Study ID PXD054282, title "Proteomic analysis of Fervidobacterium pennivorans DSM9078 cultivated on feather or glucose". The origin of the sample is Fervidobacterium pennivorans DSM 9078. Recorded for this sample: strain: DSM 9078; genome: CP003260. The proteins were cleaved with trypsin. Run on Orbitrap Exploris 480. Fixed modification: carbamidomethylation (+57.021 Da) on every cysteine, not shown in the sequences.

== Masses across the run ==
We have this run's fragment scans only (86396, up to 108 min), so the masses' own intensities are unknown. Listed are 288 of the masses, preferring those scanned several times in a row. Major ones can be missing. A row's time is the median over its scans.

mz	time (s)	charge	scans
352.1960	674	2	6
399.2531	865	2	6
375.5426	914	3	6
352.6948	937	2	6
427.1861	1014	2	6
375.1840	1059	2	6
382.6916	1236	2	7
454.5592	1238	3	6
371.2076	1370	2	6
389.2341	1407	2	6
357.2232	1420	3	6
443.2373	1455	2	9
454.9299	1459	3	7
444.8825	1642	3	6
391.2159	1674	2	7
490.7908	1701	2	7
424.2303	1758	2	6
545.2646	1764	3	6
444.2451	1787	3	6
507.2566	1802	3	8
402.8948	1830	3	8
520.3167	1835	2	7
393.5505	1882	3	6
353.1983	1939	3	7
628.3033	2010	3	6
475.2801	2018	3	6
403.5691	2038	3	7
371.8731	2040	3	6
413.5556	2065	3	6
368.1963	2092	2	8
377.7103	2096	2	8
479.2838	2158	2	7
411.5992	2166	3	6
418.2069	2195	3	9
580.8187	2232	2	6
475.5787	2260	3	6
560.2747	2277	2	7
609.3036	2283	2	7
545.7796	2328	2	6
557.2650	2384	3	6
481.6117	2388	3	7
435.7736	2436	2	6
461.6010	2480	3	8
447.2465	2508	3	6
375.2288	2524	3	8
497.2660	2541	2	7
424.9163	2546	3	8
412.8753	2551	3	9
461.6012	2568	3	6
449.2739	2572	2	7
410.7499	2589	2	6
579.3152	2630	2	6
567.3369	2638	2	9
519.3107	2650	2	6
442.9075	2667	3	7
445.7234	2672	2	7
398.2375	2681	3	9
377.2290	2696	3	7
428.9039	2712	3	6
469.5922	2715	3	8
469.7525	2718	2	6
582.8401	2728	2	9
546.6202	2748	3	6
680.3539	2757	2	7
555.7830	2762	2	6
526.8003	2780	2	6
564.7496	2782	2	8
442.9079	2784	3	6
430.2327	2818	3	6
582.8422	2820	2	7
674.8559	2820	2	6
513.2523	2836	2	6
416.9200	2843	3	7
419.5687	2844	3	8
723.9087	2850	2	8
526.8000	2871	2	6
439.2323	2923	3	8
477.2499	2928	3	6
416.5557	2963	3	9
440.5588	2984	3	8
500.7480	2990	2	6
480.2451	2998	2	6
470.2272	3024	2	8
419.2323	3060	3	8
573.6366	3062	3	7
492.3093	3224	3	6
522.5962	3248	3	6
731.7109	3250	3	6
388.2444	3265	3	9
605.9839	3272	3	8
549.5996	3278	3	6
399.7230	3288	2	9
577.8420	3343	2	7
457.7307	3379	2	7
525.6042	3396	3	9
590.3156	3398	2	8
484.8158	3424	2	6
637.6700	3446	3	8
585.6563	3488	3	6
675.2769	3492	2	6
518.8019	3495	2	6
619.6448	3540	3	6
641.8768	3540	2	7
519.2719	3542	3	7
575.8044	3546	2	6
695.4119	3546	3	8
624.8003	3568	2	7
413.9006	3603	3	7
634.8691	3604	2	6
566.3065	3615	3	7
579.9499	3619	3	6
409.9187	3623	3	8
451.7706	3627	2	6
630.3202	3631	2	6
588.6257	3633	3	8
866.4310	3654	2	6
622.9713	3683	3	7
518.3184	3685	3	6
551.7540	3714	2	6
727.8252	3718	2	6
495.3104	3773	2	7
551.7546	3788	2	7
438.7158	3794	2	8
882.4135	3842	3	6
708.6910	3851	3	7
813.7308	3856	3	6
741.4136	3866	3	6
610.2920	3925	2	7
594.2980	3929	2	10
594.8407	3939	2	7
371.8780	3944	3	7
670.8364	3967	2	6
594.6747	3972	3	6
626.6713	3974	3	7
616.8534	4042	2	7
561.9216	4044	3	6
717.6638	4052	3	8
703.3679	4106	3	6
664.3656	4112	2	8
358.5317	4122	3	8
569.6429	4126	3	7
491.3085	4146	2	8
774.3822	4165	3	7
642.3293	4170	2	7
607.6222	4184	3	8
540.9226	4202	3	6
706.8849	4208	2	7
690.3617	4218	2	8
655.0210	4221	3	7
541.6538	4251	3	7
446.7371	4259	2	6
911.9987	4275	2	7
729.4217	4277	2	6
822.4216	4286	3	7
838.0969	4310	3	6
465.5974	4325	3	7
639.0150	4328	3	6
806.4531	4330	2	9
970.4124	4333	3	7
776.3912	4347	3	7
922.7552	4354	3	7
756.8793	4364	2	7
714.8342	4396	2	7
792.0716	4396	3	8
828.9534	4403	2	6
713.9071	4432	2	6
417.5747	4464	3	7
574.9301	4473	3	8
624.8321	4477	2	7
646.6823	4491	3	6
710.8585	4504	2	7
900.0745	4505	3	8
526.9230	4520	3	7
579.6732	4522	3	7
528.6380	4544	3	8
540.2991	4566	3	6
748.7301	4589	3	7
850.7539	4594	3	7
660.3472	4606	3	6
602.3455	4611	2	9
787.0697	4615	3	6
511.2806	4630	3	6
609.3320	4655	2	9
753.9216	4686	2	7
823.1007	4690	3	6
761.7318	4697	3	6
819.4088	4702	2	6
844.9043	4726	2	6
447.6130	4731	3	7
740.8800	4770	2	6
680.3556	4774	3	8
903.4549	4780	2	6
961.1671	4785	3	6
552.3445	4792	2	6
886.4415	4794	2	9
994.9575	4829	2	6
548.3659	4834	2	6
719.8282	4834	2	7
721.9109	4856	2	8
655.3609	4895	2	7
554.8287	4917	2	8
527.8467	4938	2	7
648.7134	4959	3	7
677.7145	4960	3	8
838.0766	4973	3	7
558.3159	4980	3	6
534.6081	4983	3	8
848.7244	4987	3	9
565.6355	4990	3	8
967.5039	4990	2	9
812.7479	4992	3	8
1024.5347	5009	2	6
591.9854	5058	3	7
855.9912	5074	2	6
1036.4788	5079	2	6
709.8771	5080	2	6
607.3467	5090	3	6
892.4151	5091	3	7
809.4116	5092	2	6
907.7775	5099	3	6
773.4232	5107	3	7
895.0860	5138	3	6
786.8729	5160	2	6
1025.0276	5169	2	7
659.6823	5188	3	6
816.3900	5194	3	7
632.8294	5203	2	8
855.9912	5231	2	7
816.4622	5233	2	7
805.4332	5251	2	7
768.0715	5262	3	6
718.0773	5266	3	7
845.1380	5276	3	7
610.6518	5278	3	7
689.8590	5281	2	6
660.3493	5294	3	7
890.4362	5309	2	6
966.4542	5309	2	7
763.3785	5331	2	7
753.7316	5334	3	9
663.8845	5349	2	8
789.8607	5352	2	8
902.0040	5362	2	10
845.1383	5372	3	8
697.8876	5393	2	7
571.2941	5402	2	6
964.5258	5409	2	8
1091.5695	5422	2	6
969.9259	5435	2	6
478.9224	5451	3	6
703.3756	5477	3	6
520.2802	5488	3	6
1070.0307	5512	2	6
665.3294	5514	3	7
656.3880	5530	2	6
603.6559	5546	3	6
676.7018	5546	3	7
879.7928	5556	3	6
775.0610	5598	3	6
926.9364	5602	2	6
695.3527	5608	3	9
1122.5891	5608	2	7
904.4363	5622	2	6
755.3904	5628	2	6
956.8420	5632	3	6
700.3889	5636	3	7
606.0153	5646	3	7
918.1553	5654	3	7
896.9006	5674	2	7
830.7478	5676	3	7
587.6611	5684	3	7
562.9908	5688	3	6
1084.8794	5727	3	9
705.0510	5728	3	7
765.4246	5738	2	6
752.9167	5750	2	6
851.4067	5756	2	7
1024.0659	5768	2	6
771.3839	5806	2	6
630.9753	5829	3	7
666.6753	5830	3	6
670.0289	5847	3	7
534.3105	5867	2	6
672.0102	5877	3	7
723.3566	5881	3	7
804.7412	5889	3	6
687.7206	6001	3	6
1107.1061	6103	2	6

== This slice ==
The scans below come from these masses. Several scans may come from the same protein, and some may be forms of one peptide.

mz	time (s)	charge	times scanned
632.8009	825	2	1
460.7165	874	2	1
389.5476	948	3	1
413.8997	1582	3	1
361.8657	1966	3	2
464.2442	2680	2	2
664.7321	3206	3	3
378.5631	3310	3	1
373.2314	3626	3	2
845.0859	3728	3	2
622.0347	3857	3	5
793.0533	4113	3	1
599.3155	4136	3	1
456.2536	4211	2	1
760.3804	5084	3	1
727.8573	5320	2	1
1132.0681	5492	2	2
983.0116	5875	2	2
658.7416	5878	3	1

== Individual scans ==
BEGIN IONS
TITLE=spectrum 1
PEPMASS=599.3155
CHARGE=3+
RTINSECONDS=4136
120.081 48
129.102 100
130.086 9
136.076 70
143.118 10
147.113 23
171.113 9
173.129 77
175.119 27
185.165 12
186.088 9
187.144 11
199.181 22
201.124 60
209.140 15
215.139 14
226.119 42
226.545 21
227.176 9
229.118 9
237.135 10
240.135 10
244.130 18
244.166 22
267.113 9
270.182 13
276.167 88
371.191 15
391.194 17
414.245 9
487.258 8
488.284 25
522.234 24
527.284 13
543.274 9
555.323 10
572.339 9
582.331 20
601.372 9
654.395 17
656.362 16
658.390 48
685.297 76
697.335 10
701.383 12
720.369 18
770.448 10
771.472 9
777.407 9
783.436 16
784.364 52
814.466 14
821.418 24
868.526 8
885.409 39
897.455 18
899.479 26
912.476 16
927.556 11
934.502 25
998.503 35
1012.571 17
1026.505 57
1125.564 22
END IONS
Ion assignments: 175.119 = y1 +R, 276.167 = y2 +T, 391.194 = y3 +D, 522.234 = y4 +M, 685.297 = y5 +Y, 784.364 = y6 +V, 897.455 = y7 +L, 1026.505 = y8 +E, 1125.564 = y9 +V, 720.369 = y12^2+ +GEK, 244.130 = b3 +GSV, 543.274 = b6 +LGE, 770.448 = b8 +KV, 899.479 = b9 +E, 1012.571 = b10 +L, 226.119 = b3-18, 136.076 = Y immonium
Best match: GSVLGEKVELVYMDTR, 0.99
Probable second peptide in the scan: VGIILTNEIPK (2+), giving 147.113 = y1, 244.166 = y2, 270.182 = b3, 701.383 = y6, 814.466 = y7, 927.556 = y8

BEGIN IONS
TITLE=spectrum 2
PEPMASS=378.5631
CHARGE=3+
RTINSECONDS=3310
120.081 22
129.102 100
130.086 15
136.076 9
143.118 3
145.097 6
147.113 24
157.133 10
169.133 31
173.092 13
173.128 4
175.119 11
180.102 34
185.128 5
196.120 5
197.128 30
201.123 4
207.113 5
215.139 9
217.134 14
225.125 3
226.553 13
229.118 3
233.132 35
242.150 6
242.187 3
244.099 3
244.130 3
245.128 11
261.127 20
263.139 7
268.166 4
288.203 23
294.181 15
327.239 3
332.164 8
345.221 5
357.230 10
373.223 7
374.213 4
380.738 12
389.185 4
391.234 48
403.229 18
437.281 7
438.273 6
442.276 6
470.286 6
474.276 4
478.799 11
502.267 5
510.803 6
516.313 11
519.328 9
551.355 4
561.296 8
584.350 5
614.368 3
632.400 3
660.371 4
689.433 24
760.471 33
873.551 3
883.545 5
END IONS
Ion assignments: 147.113 = y1 +K, 294.181 = y2 +F, 391.234 = y3 +P, 196.120 = y3^2+, 519.328 = y4 +K, 689.433 = y6 +GL, 345.221 = y6^2+, 760.471 = y7 +A, 380.738 = y7^2+, 873.551 = y8 +L, 437.281 = y8^2+, 510.803 = y9^2+ +M(ox), 261.127 = b2 +IM(ox), 374.213 = b3 +L, 502.267 = b5 +AG, 129.102 = y1-18, 130.086 = y1-17, 373.223 = y3-18, 478.799 = y9-64^2+, 197.128 = b2-64, 438.273 = b5-64, 551.355 = b6-64, 233.132 = a2, 474.276 = a5, 357.230 = prec-64^3+, 242.150 = internal-LAG, 332.164 = internal-M(ox)LA, 389.185 = internal-M(ox)LAG, 120.081 = F immonium
Best match: IM(ox)LAGLKPFK, 0.99

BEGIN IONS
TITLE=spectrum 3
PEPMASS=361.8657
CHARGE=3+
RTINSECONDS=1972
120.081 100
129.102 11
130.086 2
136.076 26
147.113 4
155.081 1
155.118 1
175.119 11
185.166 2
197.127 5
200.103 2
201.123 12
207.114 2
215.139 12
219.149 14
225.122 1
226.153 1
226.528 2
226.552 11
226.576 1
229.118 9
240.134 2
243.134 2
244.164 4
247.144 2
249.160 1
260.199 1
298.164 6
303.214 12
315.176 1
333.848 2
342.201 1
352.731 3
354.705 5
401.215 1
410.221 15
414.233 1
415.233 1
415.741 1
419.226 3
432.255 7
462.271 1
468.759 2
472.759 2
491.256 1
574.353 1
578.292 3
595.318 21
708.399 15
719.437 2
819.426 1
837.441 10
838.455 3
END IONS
Ion assignments: 175.119 = y1 +R, 303.214 = y2 +K, 432.255 = y3 +E, 595.318 = y4 +Y, 298.164 = y4^2+, 708.399 = y5 +L, 354.705 = y5^2+, 837.441 = y6 +E, 419.226 = y6^2+, 468.759 = y7^2+ +V, 247.144 = b2 +FV, 415.233 = y3-17, 578.292 = y4-17, 819.426 = y6-18, 410.221 = y6-18^2+, 219.149 = a2, 201.123 = internal-VE-28, 215.139 = internal-EL-28, 225.122 = internal-EL-18, 229.118 = internal-VE, 243.134 = internal-EL, 342.201 = internal-VEL, 120.081 = F immonium, 136.076 = Y immonium
Best match: FVELYEKR, 0.99

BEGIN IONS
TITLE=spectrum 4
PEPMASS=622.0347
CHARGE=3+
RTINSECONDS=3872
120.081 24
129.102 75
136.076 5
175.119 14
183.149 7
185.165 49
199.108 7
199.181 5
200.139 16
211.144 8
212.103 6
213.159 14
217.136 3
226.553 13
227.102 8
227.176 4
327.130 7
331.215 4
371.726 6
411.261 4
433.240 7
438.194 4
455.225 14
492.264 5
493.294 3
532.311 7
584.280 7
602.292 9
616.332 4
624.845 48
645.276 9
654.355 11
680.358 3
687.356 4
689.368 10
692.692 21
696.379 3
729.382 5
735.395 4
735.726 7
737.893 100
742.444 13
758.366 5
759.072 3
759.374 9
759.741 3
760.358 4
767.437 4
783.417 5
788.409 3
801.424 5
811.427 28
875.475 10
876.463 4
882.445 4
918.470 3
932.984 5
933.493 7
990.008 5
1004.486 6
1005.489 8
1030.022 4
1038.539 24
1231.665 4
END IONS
Ion assignments: 433.240 = y4, 532.311 = y5 +V, 742.444 = y7 +PL, 371.726 = y7^2+, 129.102 = y1-18
Best match: KIPLLSPASTNPLVTQGK, 0.60

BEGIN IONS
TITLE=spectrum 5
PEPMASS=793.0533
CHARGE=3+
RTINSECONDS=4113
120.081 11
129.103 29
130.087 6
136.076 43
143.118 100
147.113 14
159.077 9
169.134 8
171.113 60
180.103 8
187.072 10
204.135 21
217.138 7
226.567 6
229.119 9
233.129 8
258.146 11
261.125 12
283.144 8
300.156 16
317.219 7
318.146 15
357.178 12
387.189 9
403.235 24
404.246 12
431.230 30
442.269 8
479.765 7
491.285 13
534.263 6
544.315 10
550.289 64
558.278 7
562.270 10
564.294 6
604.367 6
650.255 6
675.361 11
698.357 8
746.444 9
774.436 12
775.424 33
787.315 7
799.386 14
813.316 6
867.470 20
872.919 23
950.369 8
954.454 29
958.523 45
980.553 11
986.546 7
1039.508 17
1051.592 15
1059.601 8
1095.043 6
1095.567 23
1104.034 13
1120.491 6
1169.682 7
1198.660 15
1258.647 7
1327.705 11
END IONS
Ion assignments: 147.113 = y1 +K, 204.135 = y2 +G, 317.219 = y3 +L, 491.285 = y5 +SS, 604.367 = y6 +L, 746.444 = y8 +AA, 958.523 = y10 +PD, 479.765 = y10^2+, 1258.647 = y12 +YH, 698.357 = y13^2+ +H, 799.386 = y15^2+ +SD, 872.919 = y16^2+ +F, 954.454 = y17^2+ +Y, 1039.508 = y19^2+ +GL, 1104.034 = y20^2+ +E, 171.113 = b2 +AV, 300.156 = b3 +E, 357.178 = b4 +G, 129.103 = y1-18, 130.087 = y1-17, 143.118 = a2, 159.077 = internal-EG-28, 187.072 = internal-EG, 229.119 = internal-VE, 258.146 = internal-SLG, 120.081 = F immonium, 136.076 = Y immonium
Best match: AVEGLYFSDHYHPDAALSSLGK, 0.99

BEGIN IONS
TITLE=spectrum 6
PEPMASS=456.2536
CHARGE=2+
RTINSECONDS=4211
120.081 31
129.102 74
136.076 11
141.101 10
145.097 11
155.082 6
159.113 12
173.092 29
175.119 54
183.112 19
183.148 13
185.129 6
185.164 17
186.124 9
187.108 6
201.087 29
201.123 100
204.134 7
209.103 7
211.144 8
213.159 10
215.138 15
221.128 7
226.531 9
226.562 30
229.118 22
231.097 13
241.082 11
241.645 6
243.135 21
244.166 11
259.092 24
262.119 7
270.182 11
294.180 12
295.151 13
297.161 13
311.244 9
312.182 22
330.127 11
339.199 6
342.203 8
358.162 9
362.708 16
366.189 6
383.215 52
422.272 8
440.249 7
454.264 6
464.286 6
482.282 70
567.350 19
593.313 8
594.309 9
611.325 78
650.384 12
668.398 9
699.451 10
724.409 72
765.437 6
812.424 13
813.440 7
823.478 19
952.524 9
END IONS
Ion assignments: 204.134 = y2 +GK, 464.286 = y4 +FL, 812.424 = y7 +SFN, 187.108 = b2 +VS, 129.102 = y1-18, 186.124 = y2-18, 159.113 = a2, 120.081 = F immonium
Best match: VSFNFLGK, 0.70

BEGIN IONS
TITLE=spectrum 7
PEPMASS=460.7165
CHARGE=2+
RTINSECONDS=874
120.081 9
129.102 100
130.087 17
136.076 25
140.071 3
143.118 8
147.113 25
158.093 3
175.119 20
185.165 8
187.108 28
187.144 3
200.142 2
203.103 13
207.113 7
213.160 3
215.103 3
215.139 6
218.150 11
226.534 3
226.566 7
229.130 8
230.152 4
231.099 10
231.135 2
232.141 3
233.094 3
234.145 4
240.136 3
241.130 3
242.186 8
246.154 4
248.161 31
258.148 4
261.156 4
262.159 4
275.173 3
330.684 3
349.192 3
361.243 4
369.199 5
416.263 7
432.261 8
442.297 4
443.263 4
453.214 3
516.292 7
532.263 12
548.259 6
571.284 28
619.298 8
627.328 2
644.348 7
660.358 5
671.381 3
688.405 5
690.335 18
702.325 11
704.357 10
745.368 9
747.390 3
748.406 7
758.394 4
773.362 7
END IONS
Ion assignments: 175.119 = y1 +R, 246.154 = y2 +A, 548.259 = y5 +NGM, 619.298 = y6 +A, 690.335 = y7 +A, 231.099 = b2 +TE, 158.093 = y1-17, 229.130 = y2-17, 203.103 = a2
Best match: TEAANGMAR, 0.90
Probable second peptide in the scan: IRDADMAK (2+), giving 147.113 = y1, 218.150 = y2, 349.192 = y3, 571.284 = b5, 702.325 = b6, 773.362 = b7

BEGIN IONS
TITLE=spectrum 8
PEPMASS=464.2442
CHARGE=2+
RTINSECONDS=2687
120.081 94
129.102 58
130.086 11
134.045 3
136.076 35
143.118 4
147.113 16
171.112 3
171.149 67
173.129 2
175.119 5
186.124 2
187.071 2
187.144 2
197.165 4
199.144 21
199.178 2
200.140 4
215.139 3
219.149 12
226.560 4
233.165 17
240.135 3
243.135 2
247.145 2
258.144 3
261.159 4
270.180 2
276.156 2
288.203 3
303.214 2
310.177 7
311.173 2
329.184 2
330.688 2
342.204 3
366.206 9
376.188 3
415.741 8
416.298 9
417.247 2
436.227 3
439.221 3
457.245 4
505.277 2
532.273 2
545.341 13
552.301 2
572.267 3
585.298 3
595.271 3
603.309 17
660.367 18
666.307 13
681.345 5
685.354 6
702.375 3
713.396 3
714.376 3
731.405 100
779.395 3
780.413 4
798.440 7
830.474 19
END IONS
Against scan 3, the neutral mass is about 156.10 Da lighter. The peaks in common include scan 3's b2. Shifted by that mass: that scan's y2 to 147.113 (y1 here), y3 to 276.156 (y2 here), y4 to 439.221 (y3 here), y5 to 552.301 (y4 here), y6 to 681.345 (y5 here).
Ion assignments: 147.113 = y1 +K, 276.156 = y2 +E, 439.221 = y3 +Y, 552.301 = y4 +L, 681.345 = y5 +E, 780.413 = y6 +V, 247.145 = b2 +FV, 376.188 = b3 +E, 129.102 = y1-18, 130.086 = y1-17, 258.144 = y2-18, 219.149 = a2, 342.204 = internal-VEL, 120.081 = F immonium, 136.076 = Y immonium
Best match: FVELYEK, 0.99

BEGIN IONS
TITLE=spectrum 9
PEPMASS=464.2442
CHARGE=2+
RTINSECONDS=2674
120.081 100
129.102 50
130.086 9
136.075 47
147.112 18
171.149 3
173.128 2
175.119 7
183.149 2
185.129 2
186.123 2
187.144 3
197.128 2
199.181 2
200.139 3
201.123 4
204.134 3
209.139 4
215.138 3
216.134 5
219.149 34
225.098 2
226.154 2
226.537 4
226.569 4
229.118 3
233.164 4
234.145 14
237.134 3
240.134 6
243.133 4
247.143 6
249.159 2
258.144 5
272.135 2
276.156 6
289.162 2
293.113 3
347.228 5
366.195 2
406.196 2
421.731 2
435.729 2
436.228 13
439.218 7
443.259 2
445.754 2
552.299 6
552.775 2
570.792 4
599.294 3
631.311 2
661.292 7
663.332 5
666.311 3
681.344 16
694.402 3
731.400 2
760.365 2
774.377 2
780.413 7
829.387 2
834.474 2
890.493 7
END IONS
Same precursor as scan 8 and at about the same time. Recurring here: that scan's b2, y1, y2, y3, y4, y5 and y6.
Ion assignments: 147.112 = y1 +K, 276.156 = y2 +E, 439.218 = y3 +Y, 552.299 = y4 +L, 681.344 = y5 +E, 780.413 = y6 +V, 247.143 = b2 +FV, 129.102 = y1-18, 130.086 = y1-17, 258.144 = y2-18, 663.332 = y5-18, 219.149 = a2, 201.123 = internal-VE-28, 215.138 = internal-EL-28, 229.118 = internal-VE, 243.133 = internal-EL, 293.113 = internal-YE, 406.196 = internal-ELY, 120.081 = F immonium, 136.075 = Y immonium
Best match: FVELYEK, 0.99

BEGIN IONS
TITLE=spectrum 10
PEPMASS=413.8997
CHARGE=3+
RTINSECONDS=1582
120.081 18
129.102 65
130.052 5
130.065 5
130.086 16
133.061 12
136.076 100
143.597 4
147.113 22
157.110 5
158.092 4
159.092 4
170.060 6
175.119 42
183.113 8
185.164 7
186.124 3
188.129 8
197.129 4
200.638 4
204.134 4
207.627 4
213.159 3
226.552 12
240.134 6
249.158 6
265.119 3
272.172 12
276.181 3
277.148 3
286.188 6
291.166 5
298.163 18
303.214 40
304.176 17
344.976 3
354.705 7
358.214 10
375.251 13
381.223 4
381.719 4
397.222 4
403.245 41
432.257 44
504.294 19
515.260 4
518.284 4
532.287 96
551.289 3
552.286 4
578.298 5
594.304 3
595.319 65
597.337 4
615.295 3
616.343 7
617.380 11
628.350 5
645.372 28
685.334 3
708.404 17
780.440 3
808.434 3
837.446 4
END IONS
Relative to scan 3, this peptide measures about 156.10 Da heavier. The peaks in common include that scan's y1, y2, y3, y4, y4^2+, y5, y5^2+ and y6. Moved by the same mass: that scan's b2 to 403.245 (b3 here).
Ion assignments: 175.119 = y1 +R, 303.214 = y2 +K, 432.257 = y3 +E, 595.319 = y4 +Y, 298.163 = y4^2+, 708.404 = y5 +L, 354.705 = y5^2+, 837.446 = y6 +E, 304.176 = b2 +RF, 403.245 = b3 +V, 532.287 = b4 +E, 645.372 = b5 +L, 808.434 = b6 +Y, 157.110 = y1-18, 158.092 = y1-17, 286.188 = y2-17, 143.597 = y2-17^2+, 207.627 = y3-18^2+, 578.298 = y4-17, 515.260 = b4-17, 628.350 = b5-17, 276.181 = a2, 375.251 = a3, 504.294 = a4, 617.380 = a5, 780.440 = a6, 120.081 = F immonium, 136.076 = Y immonium
Best match: RFVELYEKR, 0.99

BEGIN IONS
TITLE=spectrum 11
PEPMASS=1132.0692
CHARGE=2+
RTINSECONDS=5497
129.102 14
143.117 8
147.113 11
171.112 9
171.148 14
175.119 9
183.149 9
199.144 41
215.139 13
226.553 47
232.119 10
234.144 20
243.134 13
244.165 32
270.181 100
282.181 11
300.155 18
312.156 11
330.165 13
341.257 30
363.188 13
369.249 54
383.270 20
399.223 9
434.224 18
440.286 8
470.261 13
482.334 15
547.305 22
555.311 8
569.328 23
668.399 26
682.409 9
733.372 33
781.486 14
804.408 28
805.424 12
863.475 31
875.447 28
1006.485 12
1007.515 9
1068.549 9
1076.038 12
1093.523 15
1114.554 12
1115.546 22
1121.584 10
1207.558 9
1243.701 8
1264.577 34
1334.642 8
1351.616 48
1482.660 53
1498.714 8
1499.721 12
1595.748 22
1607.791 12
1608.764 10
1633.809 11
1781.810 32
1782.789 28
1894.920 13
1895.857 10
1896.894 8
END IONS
Ion assignments: 147.113 = y1 +K, 234.144 = y2 +S, 363.188 = y3 +E, 434.224 = y4 +A, 547.305 = y5 +L, 733.372 = y7 +GE, 804.408 = y8 +A, 875.447 = y9 +A, 1006.485 = y10 +M, 1093.523 = y11 +S, 1207.558 = y12 +N, 1264.577 = y13 +G, 1351.616 = y14 +S, 1482.660 = y15 +M, 1595.748 = y16 +I, 1781.810 = y18 +GE, 199.144 = b2 +VV, 270.181 = b3 +A, 369.249 = b4 +V, 482.334 = b5 +I, 668.399 = b7 +GE, 781.486 = b8 +I, 129.102 = y1-18, 171.148 = a2, 341.257 = a4, 143.117 = internal-VA-28, 171.112 = internal-VA, 215.139 = internal-EI-28, 243.134 = internal-EI, 300.155 = internal-IGE, 399.223 = internal-VIGE
Best match: VVAVIGEIMSGNSMAAGELAESK, 0.99

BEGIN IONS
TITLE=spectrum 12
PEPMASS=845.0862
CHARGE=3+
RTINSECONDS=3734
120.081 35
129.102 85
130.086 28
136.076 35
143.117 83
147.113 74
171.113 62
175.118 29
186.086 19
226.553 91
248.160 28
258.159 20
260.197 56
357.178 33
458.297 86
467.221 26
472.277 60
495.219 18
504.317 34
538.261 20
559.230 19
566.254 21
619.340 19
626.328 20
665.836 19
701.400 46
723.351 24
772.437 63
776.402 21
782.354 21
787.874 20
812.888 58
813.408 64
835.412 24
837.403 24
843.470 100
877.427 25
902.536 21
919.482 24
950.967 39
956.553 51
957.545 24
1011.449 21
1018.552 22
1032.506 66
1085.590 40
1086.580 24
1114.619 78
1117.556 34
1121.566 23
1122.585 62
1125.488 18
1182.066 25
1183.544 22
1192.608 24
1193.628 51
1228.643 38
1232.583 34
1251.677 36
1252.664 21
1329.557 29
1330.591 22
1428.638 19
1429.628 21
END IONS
Against scan 5, this peptide measures about 156.10 Da heavier. The peaks in common include that scan's b2 and b4. Moved by the same mass, divided by the ion's charge: scan 5's y8 to 902.536 (y9 here), y10 to 1114.619 (y11 here), y13^2+ to 776.402 (y14^2+ here), y15^2+ to 877.427 (y16^2+ here), y16^2+ to 950.967 (y17^2+ here).
Ion assignments: 175.118 = y1 +R, 902.536 = y9, 1114.619 = y11 +PD, 1251.677 = y12 +H, 776.402 = y14^2+ +HY, 877.427 = y16^2+ +SD, 950.967 = y17^2+ +F, 1032.506 = y18^2+ +Y, 1117.556 = y20^2+ +GL, 1182.066 = y21^2+ +E, 171.113 = b2 +AV, 357.178 = b4 +EG, 143.117 = a2, 120.081 = F immonium, 136.076 = Y immonium
Best match: AVEGLYFSDHYHPDAALSSLGKR, 0.99

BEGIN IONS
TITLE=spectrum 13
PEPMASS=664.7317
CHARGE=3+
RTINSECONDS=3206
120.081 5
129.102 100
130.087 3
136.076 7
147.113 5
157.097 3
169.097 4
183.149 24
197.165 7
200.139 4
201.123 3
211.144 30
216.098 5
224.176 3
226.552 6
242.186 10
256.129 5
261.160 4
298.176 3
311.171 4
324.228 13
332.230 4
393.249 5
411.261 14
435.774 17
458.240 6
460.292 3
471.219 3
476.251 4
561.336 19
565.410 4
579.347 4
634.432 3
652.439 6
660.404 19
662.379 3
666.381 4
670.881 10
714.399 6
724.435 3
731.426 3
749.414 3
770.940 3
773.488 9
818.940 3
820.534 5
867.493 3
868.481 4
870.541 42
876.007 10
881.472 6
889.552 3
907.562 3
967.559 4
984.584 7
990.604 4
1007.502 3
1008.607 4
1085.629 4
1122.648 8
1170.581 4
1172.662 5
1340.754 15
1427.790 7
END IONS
Ion assignments: 147.113 = y1 +K, 332.230 = y3 +GK, 460.292 = y4 +Q, 561.336 = y5 +T, 660.404 = y6 +V, 773.488 = y7 +L, 870.541 = y8 +P, 435.774 = y8^2+, 984.584 = y9 +N, 1085.629 = y10 +T, 1172.662 = y11 +S, 1340.754 = y13 +PA, 670.881 = y13^2+, 1427.790 = y14 +S, 714.399 = y14^2+, 770.940 = y15^2+ +L, 876.007 = y17^2+ +PL, 242.186 = b2 +KI, 565.410 = b5 +PLL, 652.439 = b6 +S, 820.534 = b8 +PA, 907.562 = b9 +S, 1008.607 = b10 +T, 1122.648 = b11 +N, 129.102 = y1-18, 130.087 = y1-17, 967.559 = y9-17, 867.493 = y17-17^2+, 224.176 = b2-18, 634.432 = b6-18, 889.552 = b9-18, 990.604 = b10-18, 169.097 = internal-PA, 183.149 = internal-IP-28, 201.123 = internal-LS, 211.144 = internal-IP, 216.098 = internal-TN, 256.129 = internal-SPA, 298.176 = internal-LSP, 324.228 = internal-IPL, 411.261 = internal-PLLS, 471.219 = internal-PASTN, 579.347 = internal-PLLSPA
Best match: KIPLLSPASTNPLVTQGKK, 0.99

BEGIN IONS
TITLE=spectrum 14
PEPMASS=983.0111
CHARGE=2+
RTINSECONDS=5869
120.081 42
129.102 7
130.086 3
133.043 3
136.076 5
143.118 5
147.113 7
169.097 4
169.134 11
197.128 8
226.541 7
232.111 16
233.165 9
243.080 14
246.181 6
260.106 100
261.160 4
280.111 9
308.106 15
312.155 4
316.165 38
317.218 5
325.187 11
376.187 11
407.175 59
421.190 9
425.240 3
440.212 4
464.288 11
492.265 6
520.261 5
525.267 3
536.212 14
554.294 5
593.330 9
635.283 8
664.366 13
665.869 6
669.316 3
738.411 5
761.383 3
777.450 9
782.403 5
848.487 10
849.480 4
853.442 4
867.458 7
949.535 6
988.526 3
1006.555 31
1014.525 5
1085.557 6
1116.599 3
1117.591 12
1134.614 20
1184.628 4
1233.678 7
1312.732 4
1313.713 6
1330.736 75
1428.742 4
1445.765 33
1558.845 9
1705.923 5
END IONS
Ion assignments: 147.113 = y1 +K, 246.181 = y2 +V, 317.218 = y3 +A, 464.288 = y4 +F, 593.330 = y5 +E, 664.366 = y6 +A, 777.450 = y7 +L, 848.487 = y8 +A, 949.535 = y9 +T, 1006.555 = y10 +G, 1134.614 = y11 +Q, 1233.678 = y12 +V, 1330.736 = y13 +P, 665.869 = y13^2+, 1445.765 = y14 +D, 1558.845 = y15 +I, 1705.923 = y16 +F, 260.106 = b2 +VC, 407.175 = b3 +F, 520.261 = b4 +I, 635.283 = b5 +D, 129.102 = y1-18, 130.086 = y1-17, 1116.599 = y11-18, 1117.591 = y11-17, 1312.732 = y13-18, 1313.713 = y13-17, 1428.742 = y14-17, 232.111 = a2, 492.265 = a4, 169.134 = internal-PV-28, 197.128 = internal-PV, 233.165 = internal-FI-28, 261.160 = internal-FI, 280.111 = internal-CF-28, 308.106 = internal-CF, 312.155 = internal-DPV, 325.187 = internal-PVQ, 376.187 = internal-FID, 421.190 = internal-CFI, 425.240 = internal-IDPV, 440.212 = internal-DPVQ, 554.294 = internal-PVQGTA, 120.081 = F immonium, 133.043 = C(cam) immonium
Best match: VCFIDPVQGTALAEFAVK, 0.99

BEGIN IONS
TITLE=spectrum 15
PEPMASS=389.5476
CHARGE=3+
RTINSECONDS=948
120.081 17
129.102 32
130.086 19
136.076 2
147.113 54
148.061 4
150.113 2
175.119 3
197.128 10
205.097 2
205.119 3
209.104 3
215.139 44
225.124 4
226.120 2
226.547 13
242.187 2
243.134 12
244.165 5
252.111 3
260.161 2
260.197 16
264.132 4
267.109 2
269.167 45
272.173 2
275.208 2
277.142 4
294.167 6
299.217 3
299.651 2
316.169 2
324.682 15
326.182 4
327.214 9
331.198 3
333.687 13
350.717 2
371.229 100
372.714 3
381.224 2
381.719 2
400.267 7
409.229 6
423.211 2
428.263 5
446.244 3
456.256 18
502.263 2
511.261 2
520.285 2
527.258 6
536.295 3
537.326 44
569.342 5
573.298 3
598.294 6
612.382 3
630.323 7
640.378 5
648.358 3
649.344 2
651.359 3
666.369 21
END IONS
Ion assignments: 147.113 = y1 +K, 527.258 = y4 +HNE, 264.132 = y4^2+, 598.294 = y5 +A, 299.651 = y5^2+, 327.214 = b3 +RGI, 456.256 = b4 +E, 569.342 = b5 +I, 640.378 = b6 +A, 446.244 = b8^2+ +HN, 129.102 = y1-18, 130.086 = y1-17, 299.217 = a3, 428.263 = a4, 612.382 = a6
Best match: RGIEIAHNEK, 0.99

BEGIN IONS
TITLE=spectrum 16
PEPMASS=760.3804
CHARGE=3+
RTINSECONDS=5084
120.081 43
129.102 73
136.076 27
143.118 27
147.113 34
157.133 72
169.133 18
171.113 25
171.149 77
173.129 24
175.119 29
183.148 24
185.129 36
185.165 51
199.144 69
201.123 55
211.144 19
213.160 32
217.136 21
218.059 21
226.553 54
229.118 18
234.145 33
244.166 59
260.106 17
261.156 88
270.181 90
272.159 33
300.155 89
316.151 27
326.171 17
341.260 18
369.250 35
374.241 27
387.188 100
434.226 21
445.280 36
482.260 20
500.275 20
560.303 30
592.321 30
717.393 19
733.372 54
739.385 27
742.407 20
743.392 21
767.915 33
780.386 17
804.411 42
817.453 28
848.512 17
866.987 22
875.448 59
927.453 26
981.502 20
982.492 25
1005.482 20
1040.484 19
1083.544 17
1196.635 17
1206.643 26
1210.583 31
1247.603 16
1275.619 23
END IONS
Ion assignments: 147.113 = y1 +K, 234.145 = y2 +S, 434.226 = y4 +AE, 733.372 = y7 +GEL, 804.411 = y8 +A, 875.448 = y9 +A, 1005.482 = y20^2+, 199.144 = b2 +VV, 270.181 = b3 +A, 369.250 = b4 +V, 129.102 = y1-18, 171.149 = a2, 300.155 = internal-IGE
Best match: VVAVIGEIM(ox)SGNSMAAGELAESK, 0.45 / VVAVIGEIMSGNSM(ox)AAGELAESK, 0.45
The peaks do not settle the modification site.

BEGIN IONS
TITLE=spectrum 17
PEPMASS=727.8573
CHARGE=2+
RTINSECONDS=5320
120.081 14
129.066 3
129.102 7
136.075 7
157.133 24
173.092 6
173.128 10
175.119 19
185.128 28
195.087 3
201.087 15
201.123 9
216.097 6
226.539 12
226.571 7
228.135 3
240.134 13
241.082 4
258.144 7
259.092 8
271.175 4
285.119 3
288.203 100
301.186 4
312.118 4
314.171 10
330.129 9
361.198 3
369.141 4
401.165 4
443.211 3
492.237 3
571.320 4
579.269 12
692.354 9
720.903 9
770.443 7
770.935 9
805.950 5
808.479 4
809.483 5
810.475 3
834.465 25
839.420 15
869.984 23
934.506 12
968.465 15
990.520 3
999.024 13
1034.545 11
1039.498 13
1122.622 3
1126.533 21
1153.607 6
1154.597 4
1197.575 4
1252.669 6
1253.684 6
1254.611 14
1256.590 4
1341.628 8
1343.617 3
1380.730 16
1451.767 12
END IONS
Ion assignments: 175.119 = y1 +R, 361.198 = y2 +W, 492.237 = y3 +M, 579.269 = y4 +S, 692.354 = y5 +L, 839.420 = y6 +F, 968.465 = y7 +E, 1039.498 = y8 +A, 1126.533 = y9 +S, 1197.575 = y10 +A, 1341.628 = y12 +SG, 201.123 = b2 +LS, 258.144 = b3 +G, 240.134 = b3-18, 173.128 = a2, 216.097 = internal-SGA, 120.081 = F immonium
Best match: LSGASAEFLSMWR, 0.99

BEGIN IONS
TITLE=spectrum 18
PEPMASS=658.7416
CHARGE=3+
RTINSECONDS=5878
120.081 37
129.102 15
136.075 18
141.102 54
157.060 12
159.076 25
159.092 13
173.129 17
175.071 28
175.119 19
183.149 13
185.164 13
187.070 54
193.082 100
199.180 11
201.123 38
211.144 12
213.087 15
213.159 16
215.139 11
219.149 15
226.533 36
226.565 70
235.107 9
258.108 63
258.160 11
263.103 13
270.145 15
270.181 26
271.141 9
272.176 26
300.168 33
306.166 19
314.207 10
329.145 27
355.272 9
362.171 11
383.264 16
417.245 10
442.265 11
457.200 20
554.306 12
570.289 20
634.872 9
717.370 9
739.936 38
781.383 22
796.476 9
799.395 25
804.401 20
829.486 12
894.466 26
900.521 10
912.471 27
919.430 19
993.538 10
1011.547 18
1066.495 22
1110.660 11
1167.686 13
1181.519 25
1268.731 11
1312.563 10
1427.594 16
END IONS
Ion assignments: 175.119 = y1 +R, 829.486 = y8, 900.521 = y9 +A, 1110.660 = y11 +PL, 1167.686 = y12 +G, 1268.731 = y13 +T, 634.872 = y13^2+, 739.936 = y15^2+ +PL, 796.476 = y16^2+ +L, 270.181 = b3 +IGV, 383.264 = b4 +L, 355.272 = a4
Best match: IGVLLPLTGPLAAAGDLVKR, 0.90
Probable second peptide in the scan: IWVFDMDFDSYHLER (3+), giving 300.168 = b2, 417.245 = y3, 554.306 = y4, 717.370 = y5, 804.401 = y6, 919.430 = y7, 1066.495 = y8, 1181.519 = y9, 1312.563 = y10, 1427.594 = y11

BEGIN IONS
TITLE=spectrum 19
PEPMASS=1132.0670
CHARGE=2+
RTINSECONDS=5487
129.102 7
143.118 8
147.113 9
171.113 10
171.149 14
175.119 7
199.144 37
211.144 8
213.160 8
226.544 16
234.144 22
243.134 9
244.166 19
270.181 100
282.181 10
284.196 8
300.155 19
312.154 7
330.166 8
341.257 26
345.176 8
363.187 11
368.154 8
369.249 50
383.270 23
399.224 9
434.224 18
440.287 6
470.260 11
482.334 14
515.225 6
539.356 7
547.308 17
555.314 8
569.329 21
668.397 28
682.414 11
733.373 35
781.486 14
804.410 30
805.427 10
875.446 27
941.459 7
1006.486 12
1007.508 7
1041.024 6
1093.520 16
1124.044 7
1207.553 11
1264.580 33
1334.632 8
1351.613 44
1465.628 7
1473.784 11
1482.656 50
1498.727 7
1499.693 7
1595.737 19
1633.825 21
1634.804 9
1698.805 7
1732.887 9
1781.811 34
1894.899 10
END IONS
The same precursor as scan 11 and at about the same time. The peaks in common include that scan's y10, y11, y12, y13, y14, y15, y16 and y18.
Ion assignments: 147.113 = y1 +K, 234.144 = y2 +S, 363.187 = y3 +E, 434.224 = y4 +A, 547.308 = y5 +L, 733.373 = y7 +GE, 804.410 = y8 +A, 875.446 = y9 +A, 1006.486 = y10 +M, 1093.520 = y11 +S, 1207.553 = y12 +N, 1264.580 = y13 +G, 1351.613 = y14 +S, 1482.656 = y15 +M, 1595.737 = y16 +I, 1781.811 = y18 +GE, 1894.899 = y19 +I, 199.144 = b2 +VV, 270.181 = b3 +A, 369.249 = b4 +V, 482.334 = b5 +I, 539.356 = b6 +G, 668.397 = b7 +E, 781.486 = b8 +I, 129.102 = y1-18, 345.176 = y3-18, 1465.628 = y15-17, 1698.805 = b18-18, 171.149 = a2, 341.257 = a4, 143.118 = internal-VA-28, 171.113 = internal-VA, 213.160 = internal-VI, 243.134 = internal-EI, 284.196 = internal-AVI, 300.155 = internal-IGE, 399.224 = internal-VIGE
Best match: VVAVIGEIMSGNSMAAGELAESK, 0.99

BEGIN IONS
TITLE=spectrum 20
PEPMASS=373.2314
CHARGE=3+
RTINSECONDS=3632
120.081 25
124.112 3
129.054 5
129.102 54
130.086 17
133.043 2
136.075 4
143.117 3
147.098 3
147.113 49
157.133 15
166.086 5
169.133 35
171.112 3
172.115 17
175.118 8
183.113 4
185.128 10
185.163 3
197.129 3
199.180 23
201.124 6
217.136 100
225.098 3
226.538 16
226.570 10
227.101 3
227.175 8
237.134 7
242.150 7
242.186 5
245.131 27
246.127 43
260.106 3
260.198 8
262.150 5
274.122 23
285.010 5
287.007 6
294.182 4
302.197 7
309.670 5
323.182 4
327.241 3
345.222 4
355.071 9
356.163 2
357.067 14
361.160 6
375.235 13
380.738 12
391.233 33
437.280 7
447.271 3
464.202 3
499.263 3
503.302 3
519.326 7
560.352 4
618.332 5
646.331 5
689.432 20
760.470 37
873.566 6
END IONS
Relative to scan 2, the neutral mass is about 16.00 Da lighter. The peaks in common include scan 2's y2, y3, y4, y6, y6^2+, y7, y7^2+ and y8^2+. Shifted by that mass: that scan's b2 to 245.131.
Ion assignments: 147.113 = y1 +K, 294.182 = y2 +F, 391.233 = y3 +P, 519.326 = y4 +K, 689.432 = y6 +GL, 345.222 = y6^2+, 760.470 = y7 +A, 380.738 = y7^2+, 437.280 = y8^2+ +L, 245.131 = b2 +IM, 129.102 = y1-18, 130.086 = y1-17, 217.136 = a2, 143.117 = internal-GL-28, 157.133 = internal-LA-28, 171.112 = internal-GL, 185.128 = internal-LA, 242.150 = internal-LAG, 242.186 = internal-LK, 120.081 = F immonium
Best match: IMLAGLKPFK, 0.99

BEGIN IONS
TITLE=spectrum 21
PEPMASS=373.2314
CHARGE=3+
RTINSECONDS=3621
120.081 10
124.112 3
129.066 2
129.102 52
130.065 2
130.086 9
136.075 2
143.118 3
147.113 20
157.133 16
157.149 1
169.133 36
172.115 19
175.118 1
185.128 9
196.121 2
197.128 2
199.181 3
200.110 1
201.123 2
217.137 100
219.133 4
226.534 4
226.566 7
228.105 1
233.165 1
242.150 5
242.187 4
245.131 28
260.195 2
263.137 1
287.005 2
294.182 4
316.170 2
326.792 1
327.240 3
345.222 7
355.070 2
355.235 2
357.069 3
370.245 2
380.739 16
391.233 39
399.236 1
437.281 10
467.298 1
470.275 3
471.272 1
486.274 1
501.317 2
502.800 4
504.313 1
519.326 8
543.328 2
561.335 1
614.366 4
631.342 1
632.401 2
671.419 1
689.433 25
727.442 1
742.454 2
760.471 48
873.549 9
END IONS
Same precursor as scan 20 and at about the same time. The peaks in common include scan 20's y2, y3, y4, y6, y6^2+, y7, y7^2+ and y8^2+.
Ion assignments: 147.113 = y1 +K, 294.182 = y2 +F, 391.233 = y3 +P, 196.121 = y3^2+, 519.326 = y4 +K, 689.433 = y6 +GL, 345.222 = y6^2+, 760.471 = y7 +A, 380.739 = y7^2+, 873.549 = y8 +L, 437.281 = y8^2+, 502.800 = y9^2+ +M, 245.131 = b2 +IM, 486.274 = b5 +LAG, 129.102 = y1-18, 130.086 = y1-17, 501.317 = y4-18, 217.137 = a2, 129.066 = internal-AG, 157.133 = internal-LA-28, 185.128 = internal-LA, 242.150 = internal-LAG, 242.187 = internal-LK, 316.170 = internal-MLA, 355.235 = internal-LAGL, 370.245 = internal-AGLK, 120.081 = F immonium
Best match: IMLAGLKPFK, 0.99

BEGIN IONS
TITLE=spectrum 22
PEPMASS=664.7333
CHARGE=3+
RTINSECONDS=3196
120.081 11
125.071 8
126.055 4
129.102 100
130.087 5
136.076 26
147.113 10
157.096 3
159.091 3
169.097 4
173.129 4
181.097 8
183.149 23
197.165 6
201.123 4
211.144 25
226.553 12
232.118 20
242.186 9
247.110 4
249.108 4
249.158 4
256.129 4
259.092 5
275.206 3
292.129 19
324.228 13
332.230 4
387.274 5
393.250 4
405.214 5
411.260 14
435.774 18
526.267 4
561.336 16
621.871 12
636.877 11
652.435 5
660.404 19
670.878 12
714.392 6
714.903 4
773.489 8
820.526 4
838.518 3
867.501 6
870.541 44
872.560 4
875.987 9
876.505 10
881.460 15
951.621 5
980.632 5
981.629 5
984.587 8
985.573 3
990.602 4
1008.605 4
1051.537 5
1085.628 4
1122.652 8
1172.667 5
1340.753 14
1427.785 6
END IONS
Same precursor as scan 13 and at about the same time. The peaks in common include that scan's y8^2+, y9, y10, y11, y13, y13^2+, y14 and y14^2+.
Ion assignments: 147.113 = y1 +K, 275.206 = y2 +K, 332.230 = y3 +G, 561.336 = y5 +TQ, 660.404 = y6 +V, 773.489 = y7 +L, 870.541 = y8 +P, 435.774 = y8^2+, 984.587 = y9 +N, 1085.628 = y10 +T, 1172.667 = y11 +S, 1340.753 = y13 +PA, 670.878 = y13^2+, 1427.785 = y14 +S, 714.392 = y14^2+, 242.186 = b2 +KI, 652.435 = b6, 820.526 = b8 +PA, 1008.605 = b10 +ST, 1122.652 = b11 +N, 129.102 = y1-18, 130.087 = y1-17, 867.501 = y17-17^2+, 990.602 = b10-18, 256.129 = internal-SPA, 324.228 = internal-IPL, 411.260 = internal-PLLS
Best match: KIPLLSPASTNPLVTQGKK, 0.99

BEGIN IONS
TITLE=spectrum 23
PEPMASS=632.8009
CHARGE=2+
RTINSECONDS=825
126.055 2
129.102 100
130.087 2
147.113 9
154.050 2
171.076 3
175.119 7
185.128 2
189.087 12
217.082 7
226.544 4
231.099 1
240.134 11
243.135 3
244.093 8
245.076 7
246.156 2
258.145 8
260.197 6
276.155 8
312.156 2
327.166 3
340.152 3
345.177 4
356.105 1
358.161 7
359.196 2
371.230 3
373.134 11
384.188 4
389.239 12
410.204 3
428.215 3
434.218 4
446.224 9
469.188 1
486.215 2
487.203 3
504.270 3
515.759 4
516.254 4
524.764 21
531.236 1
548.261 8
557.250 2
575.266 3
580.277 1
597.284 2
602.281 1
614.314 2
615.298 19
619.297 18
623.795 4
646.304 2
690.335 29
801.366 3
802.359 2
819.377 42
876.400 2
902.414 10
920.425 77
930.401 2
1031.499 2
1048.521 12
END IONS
Relative to scan 7, this peptide measures about 344.17 Da heavier. The peaks in common include that scan's y1, y2, y5, y6 and y7. Moved by the same mass: scan 7's b2 to 575.266 (b5 here).
Ion assignments: 175.119 = y1 +R, 246.156 = y2 +A, 434.218 = y4 +GM, 548.261 = y5 +N, 619.297 = y6 +A, 690.335 = y7 +A, 819.377 = y8 +E, 920.425 = y9 +T, 1048.521 = y10 +K, 524.764 = y10^2+, 217.082 = b2 +SE, 345.177 = b3 +K, 446.224 = b4 +T, 575.266 = b5 +E, 646.304 = b6 +A, 531.236 = y5-17, 801.366 = y8-18, 902.414 = y9-18, 1031.499 = y10-17, 515.759 = y10-18^2+, 516.254 = y10-17^2+, 580.277 = y11-18^2+, 327.166 = b3-18, 428.215 = b4-18, 189.087 = a2, 623.795 = prec-18^2+, 231.099 = internal-TE, 240.134 = internal-EK-18, 258.145 = internal-EK, 359.196 = internal-EKT
Best match: SEKTEAANGMAR, 0.99

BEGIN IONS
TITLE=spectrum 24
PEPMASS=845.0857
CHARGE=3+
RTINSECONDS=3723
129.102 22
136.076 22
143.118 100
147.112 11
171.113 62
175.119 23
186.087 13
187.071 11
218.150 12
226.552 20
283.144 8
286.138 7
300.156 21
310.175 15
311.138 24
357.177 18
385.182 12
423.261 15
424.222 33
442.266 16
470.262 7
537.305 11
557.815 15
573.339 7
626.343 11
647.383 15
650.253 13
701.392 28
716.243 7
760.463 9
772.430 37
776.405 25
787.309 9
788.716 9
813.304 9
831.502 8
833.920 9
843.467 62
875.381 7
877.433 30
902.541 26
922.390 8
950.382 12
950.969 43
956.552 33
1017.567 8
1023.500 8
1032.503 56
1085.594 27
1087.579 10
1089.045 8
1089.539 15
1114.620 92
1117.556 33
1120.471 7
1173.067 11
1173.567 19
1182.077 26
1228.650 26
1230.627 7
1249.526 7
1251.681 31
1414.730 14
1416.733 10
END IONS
Same precursor as scan 12 and at about the same time. Shared peaks include that scan's y11, y12, y14^2+, y16^2+, y17^2+, y18^2+, y20^2+ and y21^2+.
Ion assignments: 175.119 = y1 +R, 647.383 = y6, 760.463 = y7 +L, 831.502 = y8 +A, 902.541 = y9 +A, 1017.567 = y10 +D, 1114.620 = y11 +P, 557.815 = y11^2+, 1251.681 = y12 +H, 626.343 = y12^2+, 1414.730 = y13 +Y, 776.405 = y14^2+ +H, 833.920 = y15^2+ +D, 877.433 = y16^2+ +S, 950.969 = y17^2+ +F, 1032.503 = y18^2+ +Y, 1089.045 = y19^2+ +L, 1117.556 = y20^2+ +G, 1182.077 = y21^2+ +E, 171.113 = b2 +AV, 300.156 = b3 +E, 357.177 = b4 +G, 470.262 = b5 +L, 1023.500 = y18-18^2+, 1173.067 = y21-18^2+, 1173.567 = y21-17^2+, 143.118 = a2, 442.266 = a5, 187.071 = internal-EG, 283.144 = internal-YF-28, 286.138 = internal-VEG, 311.138 = internal-YF, 424.222 = internal-LYF, 136.076 = Y immonium, 1089.539 = y19^2+ isotope
Best match: AVEGLYFSDHYHPDAALSSLGKR, 0.99

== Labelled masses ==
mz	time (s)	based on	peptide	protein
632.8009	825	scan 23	SEKTEAANGMAR	Amino acid/amide ABC transporter substrate-binding protein, HAAT family (H9UCU5)
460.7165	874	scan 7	TEAANGMAR	Amino acid/amide ABC transporter substrate-binding protein, HAAT family (H9UCU5)
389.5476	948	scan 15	RGIEIAHNEK	Amino acid/amide ABC transporter substrate-binding protein, HAAT family (H9UCU5)
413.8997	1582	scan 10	RFVELYEKR	Amino acid/amide ABC transporter substrate-binding protein, HAAT family (H9UCU5)
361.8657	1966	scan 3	FVELYEKR	Amino acid/amide ABC transporter substrate-binding protein, HAAT family (H9UCU5)
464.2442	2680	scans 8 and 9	FVELYEK	Amino acid/amide ABC transporter substrate-binding protein, HAAT family (H9UCU5)
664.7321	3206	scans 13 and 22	KIPLLSPASTNPLVTQGKK	Amino acid/amide ABC transporter substrate-binding protein, HAAT family (H9UCU5)
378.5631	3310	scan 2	IM(ox)LAGLKPFK	Cellobiose phosphorylase (H9UAN6)
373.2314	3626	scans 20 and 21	IMLAGLKPFK	Cellobiose phosphorylase (H9UAN6)
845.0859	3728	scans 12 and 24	AVEGLYFSDHYHPDAALSSLGKR	Amino acid/amide ABC transporter substrate-binding protein, HAAT family (H9UCU5)
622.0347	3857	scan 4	KIPLLSPASTNPLVTQGK (uncertain)	Amino acid/amide ABC transporter substrate-binding protein, HAAT family (H9UCU5), if the peptide is right
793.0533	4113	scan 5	AVEGLYFSDHYHPDAALSSLGK	Amino acid/amide ABC transporter substrate-binding protein, HAAT family (H9UCU5)
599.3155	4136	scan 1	GSVLGEKVELVYMDTR	Amino acid/amide ABC transporter substrate-binding protein, HAAT family (H9UCU5)
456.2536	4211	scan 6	VSFNFLGK (uncertain)	Cellobiose phosphorylase (H9UAN6), if the peptide is right
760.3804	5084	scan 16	VVAVIGEIM(ox)SGNSMAAGELAESK (site uncertain)	Amino acid/amide ABC transporter substrate-binding protein, HAAT family (H9UCU5)
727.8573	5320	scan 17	LSGASAEFLSMWR	Cellobiose phosphorylase (H9UAN6)
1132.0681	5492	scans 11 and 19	VVAVIGEIMSGNSMAAGELAESK	Amino acid/amide ABC transporter substrate-binding protein, HAAT family (H9UCU5)
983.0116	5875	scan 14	VCFIDPVQGTALAEFAVK	Amino acid/amide ABC transporter substrate-binding protein, HAAT family (H9UCU5)
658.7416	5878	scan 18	IGVLLPLTGPLAAAGDLVKR	Amino acid/amide ABC transporter substrate-binding protein, HAAT family (H9UCU5)

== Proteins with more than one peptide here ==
- Scans 1, 3, 5, 7, 8, 9, 10, 11, 12, 13, 14, 15, 16, 18, 19, 22, 23 and 24: 13 peptides of Amino acid/amide ABC transporter substrate-binding protein, HAAT family (Ferpe_1258, H9UCU5). These scans cover residues 27-83, 90-131, 136-153 and 259-289 of its 374 residues. Scan 4 may belong here too.
- Scans 2, 17, 20 and 21: 2 peptides of Cellobiose phosphorylase (Ferpe_0439, H9UAN6). These scans cover residues 957-979 of its 1074 residues. Scan 6 may belong here too.